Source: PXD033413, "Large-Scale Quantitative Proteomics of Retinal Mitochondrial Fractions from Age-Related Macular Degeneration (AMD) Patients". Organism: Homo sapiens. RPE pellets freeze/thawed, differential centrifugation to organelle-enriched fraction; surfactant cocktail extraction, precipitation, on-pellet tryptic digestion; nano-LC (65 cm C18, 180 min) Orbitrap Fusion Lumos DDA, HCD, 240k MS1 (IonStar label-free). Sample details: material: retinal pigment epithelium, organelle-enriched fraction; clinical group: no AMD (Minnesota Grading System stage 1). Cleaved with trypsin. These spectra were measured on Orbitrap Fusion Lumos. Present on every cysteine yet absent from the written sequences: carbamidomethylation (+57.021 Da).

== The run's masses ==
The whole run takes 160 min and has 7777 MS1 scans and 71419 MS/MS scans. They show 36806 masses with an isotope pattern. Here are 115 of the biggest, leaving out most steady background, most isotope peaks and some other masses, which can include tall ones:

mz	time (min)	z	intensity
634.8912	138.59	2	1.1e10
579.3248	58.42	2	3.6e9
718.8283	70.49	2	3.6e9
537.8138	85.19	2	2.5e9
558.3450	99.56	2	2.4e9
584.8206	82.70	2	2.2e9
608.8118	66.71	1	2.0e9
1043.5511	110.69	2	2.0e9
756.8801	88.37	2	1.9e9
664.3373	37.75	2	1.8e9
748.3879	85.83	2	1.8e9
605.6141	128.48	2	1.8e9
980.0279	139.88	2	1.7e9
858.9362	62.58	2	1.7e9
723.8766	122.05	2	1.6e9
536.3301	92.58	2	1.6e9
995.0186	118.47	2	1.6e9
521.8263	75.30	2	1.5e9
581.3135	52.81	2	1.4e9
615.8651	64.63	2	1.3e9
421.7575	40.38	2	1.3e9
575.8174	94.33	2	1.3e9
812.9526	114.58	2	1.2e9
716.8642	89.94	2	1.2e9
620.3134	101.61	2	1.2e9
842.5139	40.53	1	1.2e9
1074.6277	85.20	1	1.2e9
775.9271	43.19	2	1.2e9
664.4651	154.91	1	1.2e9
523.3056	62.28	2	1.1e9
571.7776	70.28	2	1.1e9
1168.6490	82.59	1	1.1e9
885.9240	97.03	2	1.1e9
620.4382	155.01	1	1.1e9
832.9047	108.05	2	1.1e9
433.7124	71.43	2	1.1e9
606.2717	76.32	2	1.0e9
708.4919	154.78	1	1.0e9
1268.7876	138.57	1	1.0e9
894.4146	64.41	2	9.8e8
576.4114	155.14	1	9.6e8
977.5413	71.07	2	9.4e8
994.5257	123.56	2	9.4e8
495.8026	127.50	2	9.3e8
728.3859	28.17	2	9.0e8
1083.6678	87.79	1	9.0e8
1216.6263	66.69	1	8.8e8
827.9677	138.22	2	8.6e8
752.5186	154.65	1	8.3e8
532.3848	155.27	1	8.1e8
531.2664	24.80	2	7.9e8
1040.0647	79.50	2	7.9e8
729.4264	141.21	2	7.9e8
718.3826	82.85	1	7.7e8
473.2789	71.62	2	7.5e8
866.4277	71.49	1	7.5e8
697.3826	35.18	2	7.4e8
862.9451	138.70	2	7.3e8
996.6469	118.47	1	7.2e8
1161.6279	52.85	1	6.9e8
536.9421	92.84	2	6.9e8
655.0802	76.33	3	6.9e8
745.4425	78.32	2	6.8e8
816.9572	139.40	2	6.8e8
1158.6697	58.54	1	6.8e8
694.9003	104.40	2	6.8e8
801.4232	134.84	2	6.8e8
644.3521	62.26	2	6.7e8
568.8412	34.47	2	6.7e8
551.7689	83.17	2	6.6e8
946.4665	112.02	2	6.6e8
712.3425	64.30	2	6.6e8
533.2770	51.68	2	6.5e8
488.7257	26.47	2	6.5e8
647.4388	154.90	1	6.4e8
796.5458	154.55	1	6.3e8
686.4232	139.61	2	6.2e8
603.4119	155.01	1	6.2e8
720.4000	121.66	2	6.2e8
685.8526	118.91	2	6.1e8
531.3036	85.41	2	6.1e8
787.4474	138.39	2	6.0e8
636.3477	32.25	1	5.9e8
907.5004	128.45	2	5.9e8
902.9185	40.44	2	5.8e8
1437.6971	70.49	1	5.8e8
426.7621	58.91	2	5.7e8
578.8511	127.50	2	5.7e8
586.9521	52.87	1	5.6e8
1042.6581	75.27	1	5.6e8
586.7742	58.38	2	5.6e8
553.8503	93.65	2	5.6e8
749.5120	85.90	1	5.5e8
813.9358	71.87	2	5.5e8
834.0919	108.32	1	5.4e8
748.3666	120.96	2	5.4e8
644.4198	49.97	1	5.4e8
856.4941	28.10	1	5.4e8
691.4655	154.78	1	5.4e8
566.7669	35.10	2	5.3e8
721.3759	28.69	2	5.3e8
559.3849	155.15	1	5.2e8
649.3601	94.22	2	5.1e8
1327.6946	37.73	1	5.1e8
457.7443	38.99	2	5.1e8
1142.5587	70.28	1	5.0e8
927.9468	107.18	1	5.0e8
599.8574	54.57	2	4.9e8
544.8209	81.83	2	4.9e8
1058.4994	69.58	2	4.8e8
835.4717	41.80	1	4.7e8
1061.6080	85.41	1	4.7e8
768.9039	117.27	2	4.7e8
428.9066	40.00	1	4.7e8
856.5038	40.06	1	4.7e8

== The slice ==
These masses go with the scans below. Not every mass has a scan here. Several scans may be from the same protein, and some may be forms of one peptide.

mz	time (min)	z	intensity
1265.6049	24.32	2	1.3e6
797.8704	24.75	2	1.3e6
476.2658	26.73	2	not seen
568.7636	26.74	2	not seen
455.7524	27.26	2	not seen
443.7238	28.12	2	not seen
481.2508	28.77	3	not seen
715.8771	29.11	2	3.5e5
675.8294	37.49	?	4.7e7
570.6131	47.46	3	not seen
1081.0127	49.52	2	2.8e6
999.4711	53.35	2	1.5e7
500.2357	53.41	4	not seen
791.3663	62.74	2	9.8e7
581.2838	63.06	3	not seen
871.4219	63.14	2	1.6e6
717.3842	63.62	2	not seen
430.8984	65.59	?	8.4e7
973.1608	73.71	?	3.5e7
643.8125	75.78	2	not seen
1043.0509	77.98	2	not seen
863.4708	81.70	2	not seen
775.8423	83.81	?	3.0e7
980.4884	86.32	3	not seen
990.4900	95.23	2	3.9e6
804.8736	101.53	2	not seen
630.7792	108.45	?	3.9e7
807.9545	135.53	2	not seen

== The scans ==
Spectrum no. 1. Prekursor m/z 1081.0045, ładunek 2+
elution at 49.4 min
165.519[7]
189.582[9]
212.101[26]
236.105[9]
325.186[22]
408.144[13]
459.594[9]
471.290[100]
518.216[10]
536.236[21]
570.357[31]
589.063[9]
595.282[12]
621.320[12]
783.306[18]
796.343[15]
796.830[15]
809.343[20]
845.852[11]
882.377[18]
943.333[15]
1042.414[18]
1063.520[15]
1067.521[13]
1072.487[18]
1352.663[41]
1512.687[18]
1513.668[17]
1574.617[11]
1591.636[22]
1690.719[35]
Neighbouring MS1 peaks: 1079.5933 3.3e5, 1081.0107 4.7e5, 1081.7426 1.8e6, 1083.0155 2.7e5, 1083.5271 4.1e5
Hits:
  KYEDICPSTHNMDVPNIK (90%)
Protein: Eukaryotic translation initiation factor 5A-1 (EIF5A, P63241) (or a close relative)
Ions assigned:
int. PN: 212.101
int. PNI: 325.186
y4: 471.290
b4-H2O: 518.216
b4: 536.236
y5: 570.357
b13 2+: 796.343
b6: 809.343
b14 2+: 845.852
y9: 1067.521
p-NH3 2+: 1072.487
y12: 1352.663
y13: 1512.687
b13-NH3: 1574.617
b13: 1591.636
b14: 1690.719

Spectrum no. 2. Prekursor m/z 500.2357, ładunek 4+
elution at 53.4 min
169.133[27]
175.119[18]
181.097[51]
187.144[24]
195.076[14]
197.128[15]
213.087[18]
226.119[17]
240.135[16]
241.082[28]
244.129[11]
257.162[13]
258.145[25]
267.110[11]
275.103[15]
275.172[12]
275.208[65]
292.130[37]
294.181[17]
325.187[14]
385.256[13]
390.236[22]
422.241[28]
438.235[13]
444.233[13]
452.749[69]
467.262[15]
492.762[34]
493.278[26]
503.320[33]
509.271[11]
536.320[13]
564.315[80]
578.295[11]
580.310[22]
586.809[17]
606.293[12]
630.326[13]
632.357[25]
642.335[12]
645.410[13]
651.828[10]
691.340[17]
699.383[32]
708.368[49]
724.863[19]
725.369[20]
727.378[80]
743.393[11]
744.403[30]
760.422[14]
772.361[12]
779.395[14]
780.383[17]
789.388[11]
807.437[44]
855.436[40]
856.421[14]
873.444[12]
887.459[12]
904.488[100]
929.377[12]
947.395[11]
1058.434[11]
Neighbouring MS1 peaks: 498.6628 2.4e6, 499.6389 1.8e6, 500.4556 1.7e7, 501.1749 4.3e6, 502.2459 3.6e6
Hits:
  YQEEFEHFQQELDKK (99%)
Protein: Protein ERGIC-53 (LMAN1, P49257)
Ions assigned:
b2-NH3: 275.103
y2: 275.208
b2: 292.130
y3: 390.236
y4: 503.320
y8-H2O 2+: 509.271
y9-NH3 2+: 578.295
y9 2+: 586.809
y5: 632.357
y11 2+: 724.863
y11 2+ isotope: 725.369
y6-NH3: 743.393
y6: 760.422
y12-H2O 2+: 780.383
y12 2+: 789.388

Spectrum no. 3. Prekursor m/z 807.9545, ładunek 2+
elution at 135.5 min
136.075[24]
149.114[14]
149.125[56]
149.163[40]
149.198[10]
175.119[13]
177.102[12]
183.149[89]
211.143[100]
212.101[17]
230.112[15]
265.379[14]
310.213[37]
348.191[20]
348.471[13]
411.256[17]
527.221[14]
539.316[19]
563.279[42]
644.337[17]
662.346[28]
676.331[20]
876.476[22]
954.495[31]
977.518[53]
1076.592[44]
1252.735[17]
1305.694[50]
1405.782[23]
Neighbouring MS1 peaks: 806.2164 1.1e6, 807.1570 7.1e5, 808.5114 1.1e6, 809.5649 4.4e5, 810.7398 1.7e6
Hits:
  PLVTQVTTLVNTNSK (99%)
Protein: Catenin alpha-1 (CTNNA1, P35221)
Ions assigned:
a2: 183.149
b2: 211.143
int. TQ-H2O: 212.101
int. TQ: 230.112
b3: 310.213
y3: 348.191
b4: 411.256
b5: 539.316
y5: 563.279
y6-H2O: 644.337
y6: 662.346
y8: 876.476
y9: 977.518
y10: 1076.592
y12: 1305.694

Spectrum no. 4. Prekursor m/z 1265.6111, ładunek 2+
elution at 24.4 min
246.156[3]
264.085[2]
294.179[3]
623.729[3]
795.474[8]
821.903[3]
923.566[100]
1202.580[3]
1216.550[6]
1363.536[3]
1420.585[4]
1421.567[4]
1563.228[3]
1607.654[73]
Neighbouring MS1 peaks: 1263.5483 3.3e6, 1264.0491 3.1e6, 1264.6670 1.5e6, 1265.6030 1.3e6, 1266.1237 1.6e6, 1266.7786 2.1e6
Hits:
  QLEAEETAEFEDQSVILPPQEK (60%)
Protein: HEAT repeat-containing protein 4 (HEATR4, Q86WZ0), if the peptide is right
Ions assigned:
y8: 923.566
b14: 1607.654

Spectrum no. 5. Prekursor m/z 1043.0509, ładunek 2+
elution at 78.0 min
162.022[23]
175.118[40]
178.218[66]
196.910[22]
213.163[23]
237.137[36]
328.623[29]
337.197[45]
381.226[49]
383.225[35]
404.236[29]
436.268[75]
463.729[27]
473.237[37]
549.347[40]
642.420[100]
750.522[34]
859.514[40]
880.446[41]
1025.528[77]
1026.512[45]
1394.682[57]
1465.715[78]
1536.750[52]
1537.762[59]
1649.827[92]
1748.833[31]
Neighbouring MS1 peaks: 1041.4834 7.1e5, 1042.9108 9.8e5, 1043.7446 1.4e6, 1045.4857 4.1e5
Hits:
  KAHVLAASVEQATENFLEK (90%)
Protein: Catenin alpha-1 (CTNNA1, P35221)
Ions assigned:
b3: 337.197
b4: 436.268
b5: 549.347
b9-H2O: 859.514
y7: 880.446
y12: 1394.682
y13: 1465.715
y14: 1536.750
y14 isotope: 1537.762
y15: 1649.827

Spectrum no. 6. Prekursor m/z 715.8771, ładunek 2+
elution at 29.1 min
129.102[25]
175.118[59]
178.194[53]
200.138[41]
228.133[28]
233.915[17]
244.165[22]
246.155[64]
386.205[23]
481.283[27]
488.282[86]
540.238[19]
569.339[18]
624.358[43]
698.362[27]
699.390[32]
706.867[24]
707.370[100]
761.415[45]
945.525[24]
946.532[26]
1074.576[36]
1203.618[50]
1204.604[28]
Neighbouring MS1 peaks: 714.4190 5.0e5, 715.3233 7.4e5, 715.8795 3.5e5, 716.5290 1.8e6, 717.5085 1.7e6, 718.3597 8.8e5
Hits:
  QVEEALHQLHAR (99%)
Protein: 26S proteasome non-ATPase regulatory subunit 9 (PSMD9, O00233)
Ions assigned:
y1: 175.118
a2: 200.138
b2: 228.133
y2: 246.155
y5: 624.358
p-H2O 2+: 706.867
y6: 761.415
y9: 1074.576
y10: 1203.618

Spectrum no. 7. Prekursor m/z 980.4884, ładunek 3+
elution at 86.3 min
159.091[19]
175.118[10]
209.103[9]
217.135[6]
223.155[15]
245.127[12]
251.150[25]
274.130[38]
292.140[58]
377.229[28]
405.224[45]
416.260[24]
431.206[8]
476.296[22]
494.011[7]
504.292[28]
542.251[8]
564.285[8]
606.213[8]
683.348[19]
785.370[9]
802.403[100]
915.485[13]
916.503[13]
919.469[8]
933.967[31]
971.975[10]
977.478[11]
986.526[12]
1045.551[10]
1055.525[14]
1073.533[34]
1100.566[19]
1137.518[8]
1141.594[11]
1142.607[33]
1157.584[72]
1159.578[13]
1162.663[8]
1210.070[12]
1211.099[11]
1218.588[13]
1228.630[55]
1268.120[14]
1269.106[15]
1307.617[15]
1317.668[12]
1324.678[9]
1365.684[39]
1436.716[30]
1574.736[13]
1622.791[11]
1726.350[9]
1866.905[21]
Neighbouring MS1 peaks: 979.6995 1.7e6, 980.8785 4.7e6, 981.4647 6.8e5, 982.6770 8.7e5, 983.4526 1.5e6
Hits:
  GPHLVQSD[-18.0106]GTVPFWAHAGNAIPSSDQIR (50%)
  GPHLVQSDGT[-18.0106]VPFWAHAGNAIPSSDQIR (20%)
  GPHLVQS[-18.0106]DGTVPFWAHAGNAIPSSDQIR (20%)
Protein: Protein ERGIC-53 (LMAN1, P49257)
Ions assigned (best match):
immonium W: 159.091
y1: 175.118
int. AH: 209.103
int. PF-CO: 217.135
int. HL-CO: 223.155
int. PF: 245.127
int. HL: 251.150
b3-H2O: 274.130
b3: 292.140
a4: 377.229
b4: 405.224
y3: 416.260
int. PFW: 431.206
a5: 476.296
b5: 504.292
int. FWAH: 542.251
y13 2+: 683.348
y7-NH3: 785.370
y7: 802.403
y8: 915.485
y17 2+: 933.967
b19 2+: 977.478
y9: 986.526
b11-H2O: 1055.525
b11: 1073.533
y10: 1100.566
y11: 1157.584
y23-NH3 2+: 1210.070
y23 2+: 1218.588
y12: 1228.630
y24 2+: 1268.120
b13: 1317.668
y25 2+: 1324.678
y13: 1365.684
y14: 1436.716
y15: 1622.791
y17: 1866.905

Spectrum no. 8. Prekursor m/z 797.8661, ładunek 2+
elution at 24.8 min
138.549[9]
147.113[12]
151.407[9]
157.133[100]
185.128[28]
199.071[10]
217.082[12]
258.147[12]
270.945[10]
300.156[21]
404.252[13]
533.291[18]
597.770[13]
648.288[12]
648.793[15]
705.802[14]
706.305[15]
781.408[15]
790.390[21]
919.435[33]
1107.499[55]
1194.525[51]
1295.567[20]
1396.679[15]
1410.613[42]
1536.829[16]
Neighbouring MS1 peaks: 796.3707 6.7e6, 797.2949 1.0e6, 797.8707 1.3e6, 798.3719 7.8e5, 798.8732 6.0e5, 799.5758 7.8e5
Hits:
  AIDTSGMEEQEKEK (99%)
Protein: Protein EFR3 homolog A (EFR3A, Q14156)
Ions assigned:
y1: 147.113
a2: 157.133
b2: 185.128
int. DT-H2O: 199.071
int. DT: 217.082
y2-H2O: 258.147
b3: 300.156
y3: 404.252
y4: 533.291
y10 2+: 597.770
y11 2+: 648.288
y11 2+ isotope: 648.793
y12 2+: 705.802
y12 2+ isotope: 706.305
y6: 790.390
y7: 919.435
y9: 1107.499
y10: 1194.525
y11: 1295.567
y12: 1410.613

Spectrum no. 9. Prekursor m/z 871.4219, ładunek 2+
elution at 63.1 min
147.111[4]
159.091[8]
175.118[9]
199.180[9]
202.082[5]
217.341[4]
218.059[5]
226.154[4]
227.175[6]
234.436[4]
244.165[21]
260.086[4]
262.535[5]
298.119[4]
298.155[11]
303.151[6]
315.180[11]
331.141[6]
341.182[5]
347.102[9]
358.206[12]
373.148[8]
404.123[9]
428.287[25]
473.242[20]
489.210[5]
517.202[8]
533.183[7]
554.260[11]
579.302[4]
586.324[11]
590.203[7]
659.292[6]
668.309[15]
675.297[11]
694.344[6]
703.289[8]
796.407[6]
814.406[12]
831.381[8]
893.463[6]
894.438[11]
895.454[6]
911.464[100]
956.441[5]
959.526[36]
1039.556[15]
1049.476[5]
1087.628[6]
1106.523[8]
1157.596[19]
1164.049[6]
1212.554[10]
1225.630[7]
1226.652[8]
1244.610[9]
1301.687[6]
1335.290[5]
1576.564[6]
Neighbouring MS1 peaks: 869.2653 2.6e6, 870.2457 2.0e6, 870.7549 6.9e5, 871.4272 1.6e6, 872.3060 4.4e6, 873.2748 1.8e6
Hits:
  IGCGEWKPPMIDNPK (99%)
Protein: Calmegin (CLGN, O14967)
Ions assigned:
y1: 147.111
immonium W: 159.091
int. GC: 218.059
y2-H2O: 226.154
y2: 244.165
a3: 303.151
int. WK: 315.180
b3: 331.141
y3-NH3: 341.182
int. CGE: 347.102
y3: 358.206
int. GEW: 373.148
int. GCGE: 404.123
y4: 473.242
a5: 489.210
b5: 517.202
int. PPMID: 554.260
y5: 586.324
int. PPMIDN: 668.309
b6: 703.289
y7-H2O: 796.407
y7: 814.406
b7: 831.381
y8-H2O: 893.463
y8-NH3: 894.438
y8: 911.464
y9: 1039.556
y10: 1225.630

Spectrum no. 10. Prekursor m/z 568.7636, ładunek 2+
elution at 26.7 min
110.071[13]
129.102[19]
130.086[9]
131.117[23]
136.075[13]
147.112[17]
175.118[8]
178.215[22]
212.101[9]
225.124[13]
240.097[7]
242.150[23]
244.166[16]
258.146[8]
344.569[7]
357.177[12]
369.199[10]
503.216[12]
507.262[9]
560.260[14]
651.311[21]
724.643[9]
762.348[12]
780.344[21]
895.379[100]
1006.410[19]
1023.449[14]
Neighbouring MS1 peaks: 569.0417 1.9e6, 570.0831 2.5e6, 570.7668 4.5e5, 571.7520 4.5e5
Hits:
  LQDEGSSSWK (99%)
Protein: Acetyl-coenzyme A transporter 1 (SLC33A1, O00400)
Ions assigned:
y1-H2O: 129.102
y1-NH3: 130.086
y1: 147.112
b2-NH3: 225.124
b2: 242.150
b3: 357.177
y9-H2O 2+: 503.216
y4: 507.262
p-NH3 2+: 560.260
y6: 651.311
y7-H2O: 762.348
y7: 780.344
y8: 895.379
y9-NH3: 1006.410
y9: 1023.449

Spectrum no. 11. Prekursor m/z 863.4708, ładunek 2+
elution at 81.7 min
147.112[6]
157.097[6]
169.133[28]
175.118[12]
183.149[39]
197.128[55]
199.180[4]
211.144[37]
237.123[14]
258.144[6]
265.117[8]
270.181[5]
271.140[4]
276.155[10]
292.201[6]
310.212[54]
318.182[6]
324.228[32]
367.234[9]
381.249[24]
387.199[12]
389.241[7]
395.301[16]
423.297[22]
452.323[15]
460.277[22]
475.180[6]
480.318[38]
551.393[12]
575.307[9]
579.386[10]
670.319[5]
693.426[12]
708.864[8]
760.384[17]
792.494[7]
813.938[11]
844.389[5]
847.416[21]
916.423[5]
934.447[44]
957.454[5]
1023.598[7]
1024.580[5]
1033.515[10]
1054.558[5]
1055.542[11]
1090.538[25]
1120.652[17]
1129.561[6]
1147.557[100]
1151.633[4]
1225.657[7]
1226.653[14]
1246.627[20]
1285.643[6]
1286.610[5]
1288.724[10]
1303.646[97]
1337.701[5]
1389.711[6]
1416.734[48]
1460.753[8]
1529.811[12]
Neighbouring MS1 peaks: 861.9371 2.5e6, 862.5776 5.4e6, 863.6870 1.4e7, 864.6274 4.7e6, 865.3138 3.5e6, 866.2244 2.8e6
Hits:
  VPIIGVGGVSSGQDALEK (99%)
Protein: Dihydroorotate dehydrogenase (quinone), mitochondrial (DHODH, Q02127)
Ions assigned:
y1: 147.112
int. GV: 157.097
a2: 169.133
int. PI-CO: 183.149
b2: 197.128
int. PI: 211.144
y2-H2O: 258.144
int. IGV: 270.181
int. GVGG: 271.140
y2: 276.155
b3-H2O: 292.201
b3: 310.212
int. PII: 324.228
int. PIIG: 381.249
y3: 389.241
a4: 395.301
b4: 423.297
a5: 452.323
y4: 460.277
b5: 480.318
a6: 551.393
y5: 575.307
b6: 579.386
b8: 693.426
y15 2+: 708.864
y7: 760.384
b9: 792.494
y17 2+: 813.938
y8: 847.416
y9: 934.447
y10: 1033.515
y11: 1090.538
y12: 1147.557
b13: 1151.633
y13: 1246.627
y14-H2O: 1285.643
y14-NH3: 1286.610
y14: 1303.646
b15: 1337.701
y15: 1416.734
y16: 1529.811

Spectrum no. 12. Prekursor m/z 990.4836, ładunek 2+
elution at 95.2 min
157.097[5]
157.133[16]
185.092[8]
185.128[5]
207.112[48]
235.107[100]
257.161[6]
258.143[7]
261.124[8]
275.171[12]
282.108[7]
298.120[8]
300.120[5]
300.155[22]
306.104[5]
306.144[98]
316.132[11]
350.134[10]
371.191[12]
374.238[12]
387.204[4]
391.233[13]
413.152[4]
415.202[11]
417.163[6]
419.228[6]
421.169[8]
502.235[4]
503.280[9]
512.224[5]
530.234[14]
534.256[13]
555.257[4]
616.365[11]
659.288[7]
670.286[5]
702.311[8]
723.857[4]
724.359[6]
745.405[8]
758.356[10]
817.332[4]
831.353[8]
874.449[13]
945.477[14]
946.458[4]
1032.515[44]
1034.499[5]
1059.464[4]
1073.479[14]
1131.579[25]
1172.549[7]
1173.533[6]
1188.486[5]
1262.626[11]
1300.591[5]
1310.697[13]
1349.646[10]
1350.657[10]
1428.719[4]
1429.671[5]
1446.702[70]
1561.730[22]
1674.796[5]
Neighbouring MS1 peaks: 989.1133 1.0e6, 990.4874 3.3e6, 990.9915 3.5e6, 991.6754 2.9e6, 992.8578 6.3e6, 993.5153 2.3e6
Hits:
  YAAIDPSMVSAEELEVQK (99%)
Protein: Maspardin (SPG21, Q9NZD8)
Ions assigned:
int. PS-CO: 157.097
int. AI-CO: 157.133
int. PS: 185.092
int. AI: 185.128
a2: 207.112
b2: 235.107
y2-H2O: 257.161
y2-NH3: 258.143
y2: 275.171
int. DPS-H2O: 282.108
int. PSM-H2O: 298.120
int. DPS: 300.120
int. AID: 300.155
b3: 306.144
int. PSM: 316.132
int. AAID: 371.191
y3: 374.238
a4: 391.233
int. PSMV: 415.202
int. SAEE: 417.163
b4: 419.228
y4: 503.280
b5: 534.256
y5: 616.365
y13 2+: 723.857
y13 2+ isotope: 724.359
y6: 745.405
y7: 874.449
y8: 945.477
y9: 1032.515
y10: 1131.579
y11: 1262.626
y12: 1349.646
y12 isotope: 1350.657
y13-H2O: 1428.719
y13-NH3: 1429.671
y13: 1446.702
y14: 1561.730
y15: 1674.796

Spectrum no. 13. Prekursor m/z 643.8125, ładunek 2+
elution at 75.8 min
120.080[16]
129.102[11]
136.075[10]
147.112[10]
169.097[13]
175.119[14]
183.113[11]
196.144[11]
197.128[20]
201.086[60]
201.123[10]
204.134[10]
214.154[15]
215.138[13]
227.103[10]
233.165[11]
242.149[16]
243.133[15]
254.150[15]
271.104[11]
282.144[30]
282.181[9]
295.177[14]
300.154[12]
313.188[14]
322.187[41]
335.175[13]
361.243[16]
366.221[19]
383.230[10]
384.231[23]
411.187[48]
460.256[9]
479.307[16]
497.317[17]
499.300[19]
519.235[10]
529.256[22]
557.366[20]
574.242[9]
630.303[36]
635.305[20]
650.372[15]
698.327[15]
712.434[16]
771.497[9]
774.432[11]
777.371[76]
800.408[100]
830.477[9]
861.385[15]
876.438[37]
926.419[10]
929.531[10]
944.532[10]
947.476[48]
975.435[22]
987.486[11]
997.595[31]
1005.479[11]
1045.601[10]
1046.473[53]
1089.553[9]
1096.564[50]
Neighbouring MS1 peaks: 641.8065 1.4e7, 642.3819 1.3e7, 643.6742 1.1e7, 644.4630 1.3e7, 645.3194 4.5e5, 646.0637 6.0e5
Hits: none found
A peptide near this m/z would explain some peaks: QLANYNFDFR, charge 2, m/z 644.31; its peaks: y1 175.119, b2 242.149, b3 313.188, y2 322.187, y5 698.327, y6 861.385, y7 975.435, y8 1046.473

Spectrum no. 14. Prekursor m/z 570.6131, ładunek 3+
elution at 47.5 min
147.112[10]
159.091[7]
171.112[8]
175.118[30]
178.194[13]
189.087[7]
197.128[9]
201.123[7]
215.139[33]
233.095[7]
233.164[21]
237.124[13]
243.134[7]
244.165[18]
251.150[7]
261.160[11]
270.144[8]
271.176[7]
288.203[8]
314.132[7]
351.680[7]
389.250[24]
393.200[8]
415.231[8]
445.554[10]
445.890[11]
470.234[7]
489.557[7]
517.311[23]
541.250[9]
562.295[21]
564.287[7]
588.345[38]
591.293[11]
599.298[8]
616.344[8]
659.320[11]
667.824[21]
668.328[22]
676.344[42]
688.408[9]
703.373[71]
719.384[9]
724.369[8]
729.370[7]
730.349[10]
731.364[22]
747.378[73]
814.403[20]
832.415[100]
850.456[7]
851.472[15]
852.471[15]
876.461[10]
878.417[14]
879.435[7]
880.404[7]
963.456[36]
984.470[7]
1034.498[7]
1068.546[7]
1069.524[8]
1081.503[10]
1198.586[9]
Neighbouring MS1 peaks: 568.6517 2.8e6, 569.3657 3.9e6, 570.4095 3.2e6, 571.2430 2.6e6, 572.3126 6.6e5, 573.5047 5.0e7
Hits:
  KAASGFNAMEDAQTLR (99%)
Protein: Annexin A4 (ANXA4, P09525)
Ions assigned:
y1: 175.118
int. TL-H2O: 197.128
int. TL: 215.139
b3: 271.176
y2: 288.203
y3: 389.250
b5: 415.231
y4: 517.311
b6: 562.295
y5: 588.345
b7-NH3: 659.320
b7: 676.344
y6: 703.373
a8: 719.384
b8-H2O: 729.370
b8-NH3: 730.349
b8: 747.378
y7-H2O: 814.403
y7: 832.415
b9: 878.417
y8: 963.456
y9: 1034.498

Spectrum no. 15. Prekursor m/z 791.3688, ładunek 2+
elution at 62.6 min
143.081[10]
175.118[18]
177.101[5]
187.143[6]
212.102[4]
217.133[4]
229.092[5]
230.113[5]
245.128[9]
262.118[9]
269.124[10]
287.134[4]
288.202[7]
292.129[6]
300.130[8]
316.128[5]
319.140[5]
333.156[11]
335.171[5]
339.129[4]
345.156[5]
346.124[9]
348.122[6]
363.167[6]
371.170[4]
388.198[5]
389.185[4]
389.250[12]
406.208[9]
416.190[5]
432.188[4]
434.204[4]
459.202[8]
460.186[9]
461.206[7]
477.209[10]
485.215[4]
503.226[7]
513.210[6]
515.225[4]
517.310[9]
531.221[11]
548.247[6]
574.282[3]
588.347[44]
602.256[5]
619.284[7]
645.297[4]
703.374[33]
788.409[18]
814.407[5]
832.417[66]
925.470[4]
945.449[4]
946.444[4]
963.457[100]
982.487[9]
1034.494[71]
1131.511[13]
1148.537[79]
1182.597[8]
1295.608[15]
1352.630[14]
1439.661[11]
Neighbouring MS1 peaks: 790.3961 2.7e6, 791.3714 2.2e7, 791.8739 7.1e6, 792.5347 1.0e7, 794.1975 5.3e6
Relative to scan 14, the neutral mass is about 128.09 Da lighter. Shared peaks include that scan's y2, y3, y4, y5, y6, y7, y8 and y9. Moved by the same mass: scan 14's b3 to 143.081 (b2 here), b5 to 287.134 (b4 here), b6 to 434.204 (b5 here), b7 to 548.247 (b6 here), b8 to 619.284 (b7 here).
Hits:
  AASGFNAMEDAQTLR (99%)
Protein: Annexin A4 (ANXA4, P09525)
Ions assigned:
b2: 143.081
y1: 175.118
b3-H2O: 212.102
b3: 230.113
int. FN: 262.118
b4-H2O: 269.124
b4: 287.134
y2: 288.202
int. SGF: 292.129
int. GFN: 319.140
int. FNA: 333.156
int. ASGF: 363.167
y3: 389.250
a5: 406.208
b5-H2O: 416.190
b5: 434.204
y4: 517.310
b6-NH3: 531.221
b6: 548.247
y5: 588.347
b7-NH3: 602.256
b7: 619.284
y6: 703.374
y7-H2O: 814.407
y7: 832.417
y8-H2O: 945.449
y8: 963.457
y9: 1034.494
y10-NH3: 1131.511
y10: 1148.537
y11: 1295.608
y12: 1352.630
y13: 1439.661

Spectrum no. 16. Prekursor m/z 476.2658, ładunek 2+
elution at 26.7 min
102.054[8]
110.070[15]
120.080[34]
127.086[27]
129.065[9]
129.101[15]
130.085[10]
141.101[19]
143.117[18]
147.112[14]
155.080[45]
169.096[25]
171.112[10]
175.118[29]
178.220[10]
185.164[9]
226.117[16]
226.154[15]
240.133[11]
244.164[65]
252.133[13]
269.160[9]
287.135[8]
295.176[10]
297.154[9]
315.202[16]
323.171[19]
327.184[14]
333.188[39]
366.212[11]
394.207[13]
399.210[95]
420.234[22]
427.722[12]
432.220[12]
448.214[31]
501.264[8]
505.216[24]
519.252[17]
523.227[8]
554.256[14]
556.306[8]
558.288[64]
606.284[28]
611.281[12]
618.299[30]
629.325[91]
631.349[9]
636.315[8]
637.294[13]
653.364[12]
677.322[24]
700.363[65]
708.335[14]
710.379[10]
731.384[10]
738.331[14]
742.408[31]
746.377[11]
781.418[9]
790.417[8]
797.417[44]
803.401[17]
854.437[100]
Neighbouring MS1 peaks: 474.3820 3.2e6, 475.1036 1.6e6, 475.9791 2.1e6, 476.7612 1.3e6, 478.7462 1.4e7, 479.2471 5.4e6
Hits:
  GLAGPPASPGK (85%)
Protein: NHS-like protein 3 (NHSL3, Q9P206)
Ions assigned:
y1-H2O: 129.101
y1-NH3: 130.085
a2: 143.117
y1: 147.112
b2: 171.112
y7 2+: 327.184
y6: 556.306
y7: 653.364
y8: 710.379
y9: 781.418

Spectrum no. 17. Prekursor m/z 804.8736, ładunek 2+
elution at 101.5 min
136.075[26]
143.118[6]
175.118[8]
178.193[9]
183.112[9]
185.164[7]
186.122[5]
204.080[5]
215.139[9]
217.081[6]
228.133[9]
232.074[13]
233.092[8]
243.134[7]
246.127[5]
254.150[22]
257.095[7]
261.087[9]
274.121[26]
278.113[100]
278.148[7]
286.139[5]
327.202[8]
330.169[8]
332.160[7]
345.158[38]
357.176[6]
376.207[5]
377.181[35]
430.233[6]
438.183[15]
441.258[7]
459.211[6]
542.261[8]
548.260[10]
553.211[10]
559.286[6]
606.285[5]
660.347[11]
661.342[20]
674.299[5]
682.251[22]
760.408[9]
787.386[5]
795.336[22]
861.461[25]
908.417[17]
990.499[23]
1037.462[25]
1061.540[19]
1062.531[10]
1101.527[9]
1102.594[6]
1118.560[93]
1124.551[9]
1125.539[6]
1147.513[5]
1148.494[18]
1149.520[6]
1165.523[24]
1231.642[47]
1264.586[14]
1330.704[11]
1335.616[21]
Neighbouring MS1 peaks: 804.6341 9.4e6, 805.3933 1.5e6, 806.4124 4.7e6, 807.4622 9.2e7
Hits:
  ICAVQEIIEDCMK (99%)
Protein: BAG family molecular chaperone regulator 5 (BAG5, Q9UL15)
Ions assigned:
a2: 246.127
b2: 274.121
b3: 345.158
int. VQE: 357.176
y3: 438.183
y4: 553.211
y5: 682.251
y6: 795.336
y7: 908.417
y8: 1037.462
y9-H2O: 1147.513
y9-NH3: 1148.494
y9: 1165.523
y10: 1264.586
y11: 1335.616
Likely interfering peptide: YNVLGAETVLNQMR, charge 2, m/z 804.41; its peaks: y1 175.118, b2 278.113, b3 377.181, y4 548.260, y5 661.342, y6 760.408, y7 861.461, y8 990.499, y9 1061.540, y10 1118.560, y11 1231.642, y12 1330.704

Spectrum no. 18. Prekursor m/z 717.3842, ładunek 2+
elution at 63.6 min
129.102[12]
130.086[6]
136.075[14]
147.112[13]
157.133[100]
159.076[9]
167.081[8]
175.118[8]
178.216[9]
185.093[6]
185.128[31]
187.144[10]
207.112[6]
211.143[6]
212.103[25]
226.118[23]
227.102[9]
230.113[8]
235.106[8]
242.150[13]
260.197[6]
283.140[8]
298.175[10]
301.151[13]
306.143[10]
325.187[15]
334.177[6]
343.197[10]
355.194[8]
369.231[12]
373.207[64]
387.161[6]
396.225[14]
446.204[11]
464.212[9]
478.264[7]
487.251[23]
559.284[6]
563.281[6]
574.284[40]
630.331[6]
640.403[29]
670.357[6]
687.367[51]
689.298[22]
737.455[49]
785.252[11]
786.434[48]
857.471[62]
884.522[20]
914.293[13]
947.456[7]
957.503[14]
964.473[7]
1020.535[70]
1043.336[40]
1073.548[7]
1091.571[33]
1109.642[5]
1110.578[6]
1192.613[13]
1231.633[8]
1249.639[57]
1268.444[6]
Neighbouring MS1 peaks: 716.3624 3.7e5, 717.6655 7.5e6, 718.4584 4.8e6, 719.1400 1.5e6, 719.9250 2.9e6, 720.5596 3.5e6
Hits:
  AIGTAYAVLSNPEK (99%)
Protein: DnaJ homolog subfamily B member 12 (DNAJB12, Q9NXW2)
Ions assigned:
y1-H2O: 129.102
y1-NH3: 130.086
immonium Y: 136.075
y1: 147.112
a2: 157.133
int. GT: 159.076
b2: 185.128
int. AY-CO: 207.112
int. NP: 212.103
int. PE: 227.102
int. GTA: 230.113
int. AY: 235.106
b3: 242.150
int. AYA: 306.143
b4-H2O: 325.187
int. YAV: 334.177
b4: 343.197
y3-H2O: 355.194
y3: 373.207
b5-H2O: 396.225
y4: 487.251
b6-H2O: 559.284
y5: 574.284
y6: 687.367
y7: 786.434
y8: 857.471
y9: 1020.535
y10: 1091.571
y11: 1192.613
y12-H2O: 1231.633
y12: 1249.639
Likely interfering peptide: GAHEDCDEEPQFPPPSVIK, charge 3, m/z 717.99; its peaks: y2 260.197, y6 640.403, y7 737.455, b7 785.252, y8 884.522, b8 914.293, b9 1043.336, b11 1268.444

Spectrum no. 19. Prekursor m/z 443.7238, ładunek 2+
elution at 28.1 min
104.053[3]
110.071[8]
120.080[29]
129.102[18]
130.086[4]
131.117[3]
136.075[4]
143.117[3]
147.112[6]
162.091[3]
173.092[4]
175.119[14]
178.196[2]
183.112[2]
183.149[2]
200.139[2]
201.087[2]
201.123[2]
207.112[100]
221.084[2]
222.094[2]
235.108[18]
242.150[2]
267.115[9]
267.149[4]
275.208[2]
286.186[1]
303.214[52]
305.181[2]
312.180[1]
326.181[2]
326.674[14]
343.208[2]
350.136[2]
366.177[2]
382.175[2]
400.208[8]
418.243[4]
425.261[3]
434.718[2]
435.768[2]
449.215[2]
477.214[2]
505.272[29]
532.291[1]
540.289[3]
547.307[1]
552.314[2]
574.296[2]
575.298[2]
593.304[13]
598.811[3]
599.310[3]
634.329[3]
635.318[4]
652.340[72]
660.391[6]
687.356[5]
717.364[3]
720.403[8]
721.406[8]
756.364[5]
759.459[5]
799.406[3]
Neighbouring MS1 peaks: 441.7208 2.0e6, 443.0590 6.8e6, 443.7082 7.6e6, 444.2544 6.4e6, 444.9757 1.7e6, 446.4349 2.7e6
Hits:
  SFFSDKR (99%)
Protein: Transmembrane emp24 domain-containing protein 7 (TMED7, Q9Y3B3)
Ions assigned:
immonium F: 120.080
y1: 175.119
a2: 207.112
b2: 235.108
y2-NH3: 286.186
y2: 303.214
y5 2+: 326.674
int. FSD: 350.136
b3: 382.175
y6 2+: 400.208
y3: 418.243
p-H2O 2+: 434.718
y4: 505.272
y5-H2O: 634.329
y5-NH3: 635.318
y5: 652.340
y6: 799.406
Likely interfering peptide: KVLELTGK, charge 2, m/z 444.28; its peaks: y1 147.112, y3 305.181, y5 547.307, y6 660.391, y7 759.459

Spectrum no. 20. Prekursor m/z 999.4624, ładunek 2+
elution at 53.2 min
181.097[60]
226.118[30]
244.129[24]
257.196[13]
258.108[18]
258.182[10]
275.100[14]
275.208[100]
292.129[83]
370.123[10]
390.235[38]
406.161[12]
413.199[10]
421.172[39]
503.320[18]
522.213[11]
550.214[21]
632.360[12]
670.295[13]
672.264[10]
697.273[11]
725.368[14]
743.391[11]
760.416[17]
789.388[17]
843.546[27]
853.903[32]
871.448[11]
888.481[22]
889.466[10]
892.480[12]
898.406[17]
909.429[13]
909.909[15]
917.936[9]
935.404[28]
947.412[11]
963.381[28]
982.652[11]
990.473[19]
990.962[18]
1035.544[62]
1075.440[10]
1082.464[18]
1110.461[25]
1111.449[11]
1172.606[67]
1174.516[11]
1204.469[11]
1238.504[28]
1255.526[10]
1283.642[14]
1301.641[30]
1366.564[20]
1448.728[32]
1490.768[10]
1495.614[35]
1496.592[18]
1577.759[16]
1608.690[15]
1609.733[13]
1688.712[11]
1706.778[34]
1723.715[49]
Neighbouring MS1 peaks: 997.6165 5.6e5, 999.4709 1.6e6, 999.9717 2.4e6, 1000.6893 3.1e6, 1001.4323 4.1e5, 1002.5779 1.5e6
Same neutral mass as scan 2, at another charge and at about the same time. Shared peaks include scan 2's b2, y2, y3, y4, y5, y6 and y12 2+.
Hits:
  YQEEFEHFQQELDKK (99%)
Protein: Protein ERGIC-53 (LMAN1, P49257)
Ions assigned:
int. DK: 244.129
y2-H2O: 257.196
int. QE: 258.108
y2-NH3: 258.182
b2-NH3: 275.100
y2: 275.208
b2: 292.129
y3: 390.235
int. EEF: 406.161
b3: 421.172
y4: 503.320
b4: 550.214
y5: 632.360
b5: 697.273
y6-NH3: 743.391
y6: 760.416
y12 2+: 789.388
y13 2+: 853.903
y7-NH3: 871.448
y7: 888.481
y14-NH3 2+: 909.429
y14 2+: 917.936
b7: 963.381
p-H2O 2+: 990.473
p-NH3 2+: 990.962
y8: 1035.544
a8: 1082.464
b8: 1110.461
y9: 1172.606
b9: 1238.504
y10-H2O: 1283.642
y10: 1301.641
b10: 1366.564
y11: 1448.728
b11: 1495.614
y12: 1577.759
b12: 1608.690
y13: 1706.778
b13: 1723.715

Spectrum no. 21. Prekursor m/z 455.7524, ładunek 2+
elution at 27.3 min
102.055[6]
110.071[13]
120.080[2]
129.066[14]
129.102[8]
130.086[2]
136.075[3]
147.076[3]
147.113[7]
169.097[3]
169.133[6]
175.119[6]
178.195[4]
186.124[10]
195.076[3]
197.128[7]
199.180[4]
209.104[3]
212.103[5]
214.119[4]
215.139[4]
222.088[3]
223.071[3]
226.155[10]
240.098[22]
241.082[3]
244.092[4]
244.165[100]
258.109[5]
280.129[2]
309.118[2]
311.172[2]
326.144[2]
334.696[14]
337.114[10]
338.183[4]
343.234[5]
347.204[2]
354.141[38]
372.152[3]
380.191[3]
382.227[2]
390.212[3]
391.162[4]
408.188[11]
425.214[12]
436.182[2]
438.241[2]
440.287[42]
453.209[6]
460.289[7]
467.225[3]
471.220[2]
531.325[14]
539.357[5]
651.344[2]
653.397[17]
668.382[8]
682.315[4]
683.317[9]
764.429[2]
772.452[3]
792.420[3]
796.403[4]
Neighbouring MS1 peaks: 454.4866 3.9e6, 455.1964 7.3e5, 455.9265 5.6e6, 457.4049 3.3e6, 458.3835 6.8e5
Hits:
  EQNVPVPK (99%)
Protein: Oxaloacetate tautomerase FAHD2A, mitochondrial (FAHD2A, Q96GK7) (or a close relative)
Ions assigned:
a1: 102.055
y1-H2O: 129.102
y1-NH3: 130.086
y1: 147.113
int. VP-CO: 169.133
int. NV-CO: 186.124
int. VP: 197.128
int. NV: 214.119
y2-H2O: 226.155
b2-H2O: 240.098
b2-NH3: 241.082
y2: 244.165
b2: 258.109
int. NVP: 311.172
y3: 343.234
b3-H2O: 354.141
b3: 372.152
y4: 440.287
b4-H2O: 453.209
b4: 471.220
y5: 539.357
y6: 653.397
y7-NH3: 764.429

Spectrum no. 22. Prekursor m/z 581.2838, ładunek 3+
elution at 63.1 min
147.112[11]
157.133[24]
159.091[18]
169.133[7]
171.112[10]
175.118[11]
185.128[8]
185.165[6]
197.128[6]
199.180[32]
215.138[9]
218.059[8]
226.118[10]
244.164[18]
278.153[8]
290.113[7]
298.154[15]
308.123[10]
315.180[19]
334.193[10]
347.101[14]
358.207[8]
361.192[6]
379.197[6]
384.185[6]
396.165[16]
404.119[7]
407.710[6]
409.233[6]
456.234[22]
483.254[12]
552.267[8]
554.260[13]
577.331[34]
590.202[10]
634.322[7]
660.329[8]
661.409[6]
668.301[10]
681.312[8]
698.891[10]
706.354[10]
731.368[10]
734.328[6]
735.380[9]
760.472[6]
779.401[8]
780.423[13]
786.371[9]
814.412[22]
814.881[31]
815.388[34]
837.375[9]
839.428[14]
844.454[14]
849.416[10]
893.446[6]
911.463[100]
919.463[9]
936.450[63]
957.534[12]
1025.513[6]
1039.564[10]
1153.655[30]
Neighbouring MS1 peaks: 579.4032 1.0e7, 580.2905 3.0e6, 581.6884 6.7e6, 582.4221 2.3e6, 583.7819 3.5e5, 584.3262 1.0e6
The same neutral mass as scan 9, at another charge and at about the same time. Recurring here: that scan's y1, y2, y3, y7, y8 and y9.
Hits:
  IGCGEWKPPMIDNPK (99%)
Protein: Calmegin (CLGN, O14967)
Ions assigned:
y1: 147.112
immonium W: 159.091
b2: 171.112
y2: 244.164
int. CGE: 347.101
y3: 358.207
y7 2+: 407.710
y8 2+: 456.234
int. PPMID: 554.260
int. PPMIDN: 668.301
y12 2+: 706.354
y13 2+: 786.371
y7: 814.412
y14 2+: 814.881
y14 2+ isotope: 815.388
y8-H2O: 893.446
y8: 911.463
y9: 1039.564

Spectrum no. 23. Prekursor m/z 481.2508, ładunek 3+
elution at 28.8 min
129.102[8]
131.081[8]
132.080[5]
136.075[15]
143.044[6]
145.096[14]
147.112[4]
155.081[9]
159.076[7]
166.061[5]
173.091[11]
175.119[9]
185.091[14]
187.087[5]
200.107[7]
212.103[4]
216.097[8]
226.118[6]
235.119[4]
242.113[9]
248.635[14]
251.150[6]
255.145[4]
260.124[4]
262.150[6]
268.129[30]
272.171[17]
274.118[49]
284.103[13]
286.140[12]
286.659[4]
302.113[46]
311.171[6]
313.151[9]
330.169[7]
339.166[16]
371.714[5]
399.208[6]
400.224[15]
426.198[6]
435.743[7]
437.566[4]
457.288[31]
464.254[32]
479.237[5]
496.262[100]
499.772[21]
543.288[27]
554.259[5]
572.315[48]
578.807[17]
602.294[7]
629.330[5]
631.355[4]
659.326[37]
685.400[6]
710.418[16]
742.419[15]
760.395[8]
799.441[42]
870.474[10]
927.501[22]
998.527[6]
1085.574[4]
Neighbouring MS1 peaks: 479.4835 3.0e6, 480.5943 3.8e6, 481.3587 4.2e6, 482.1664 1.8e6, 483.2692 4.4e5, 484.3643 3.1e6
Hits:
  [+42.0106]-AATASAGAGGIDGKPR (99%)
Protein: Mitochondrial 2-oxoglutarate/malate carrier protein (SLC25A11, Q02978)
Ions assigned:
int. AS-CO: 131.081
int. AT-CO: 145.096
int. AT-H2O: 155.081
int. AS: 159.076
int. AT: 173.091
y1: 175.119
b2: 185.091
int. SAG: 216.097
int. TAS-H2O: 242.113
y2-NH3: 255.145
int. TAS: 260.124
b3-H2O: 268.129
y2: 272.171
b3: 286.140
y5 2+: 286.659
b4-H2O: 339.166
y7 2+: 371.714
y8 2+: 400.224
b5-H2O: 426.198
y9 2+: 435.743
y4: 457.288
y10 2+: 464.254
y11 2+: 499.772
y12 2+: 543.288
b7-H2O: 554.259
y5: 572.315
y13 2+: 578.807
y14 2+: 629.330
y6: 685.400
y7: 742.419
y8: 799.441
y9: 870.474
y10: 927.501
y12: 1085.574

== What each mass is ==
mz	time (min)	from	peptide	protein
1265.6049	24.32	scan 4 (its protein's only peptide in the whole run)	QLEAEETAEFEDQSVILPPQEK (uncertain)	HEATR4, if the peptide is right (rests on one peptide)
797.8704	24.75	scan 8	AIDTSGMEEQEKEK	EFR3A
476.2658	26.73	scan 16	GLAGPPASPGK	NHSL3
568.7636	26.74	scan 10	LQDEGSSSWK	SLC33A1
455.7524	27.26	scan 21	EQNVPVPK	FAHD2A (or a close relative)
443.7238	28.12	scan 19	SFFSDKR	TMED7
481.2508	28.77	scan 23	[+42.0106]-AATASAGAGGIDGKPR	SLC25A11
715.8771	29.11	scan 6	QVEEALHQLHAR	PSMD9
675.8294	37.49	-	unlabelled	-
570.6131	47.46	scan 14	KAASGFNAMEDAQTLR	ANXA4
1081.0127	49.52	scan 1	KYEDICPSTHNMDVPNIK	EIF5A (or a close relative)
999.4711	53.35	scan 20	YQEEFEHFQQELDKK	LMAN1
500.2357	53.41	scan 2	YQEEFEHFQQELDKK	LMAN1
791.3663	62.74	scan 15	AASGFNAMEDAQTLR	ANXA4
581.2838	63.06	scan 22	IGCGEWKPPMIDNPK	CLGN
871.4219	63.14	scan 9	IGCGEWKPPMIDNPK	CLGN
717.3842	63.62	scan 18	AIGTAYAVLSNPEK	DNAJB12
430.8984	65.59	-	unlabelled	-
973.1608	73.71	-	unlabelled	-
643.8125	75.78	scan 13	unlabelled	-
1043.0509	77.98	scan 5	KAHVLAASVEQATENFLEK	CTNNA1
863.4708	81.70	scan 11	VPIIGVGGVSSGQDALEK	DHODH
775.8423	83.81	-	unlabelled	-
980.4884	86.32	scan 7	GPHLVQSD[-18.0106]GTVPFWAHAGNAIPSSDQIR (site uncertain)	LMAN1
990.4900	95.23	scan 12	YAAIDPSMVSAEELEVQK	SPG21
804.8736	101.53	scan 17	ICAVQEIIEDCMK	BAG5
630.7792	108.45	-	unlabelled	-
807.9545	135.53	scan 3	PLVTQVTTLVNTNSK	CTNNA1

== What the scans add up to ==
- Scans 2, 7 and 20: 2 peptides of Protein ERGIC-53 (LMAN1, P49257). These scans cover residues 54-81 and 289-303 of its 510 residues.
- Scans 3 and 5: 2 peptides of Catenin alpha-1 (CTNNA1, P35221). These scans cover residues 31-45 and 57-75 of its 906 residues.
- Scans 14 and 15: 2 peptides of Annexin A4 (ANXA4, P09525). These scans cover residues 9-24 of its 319 residues.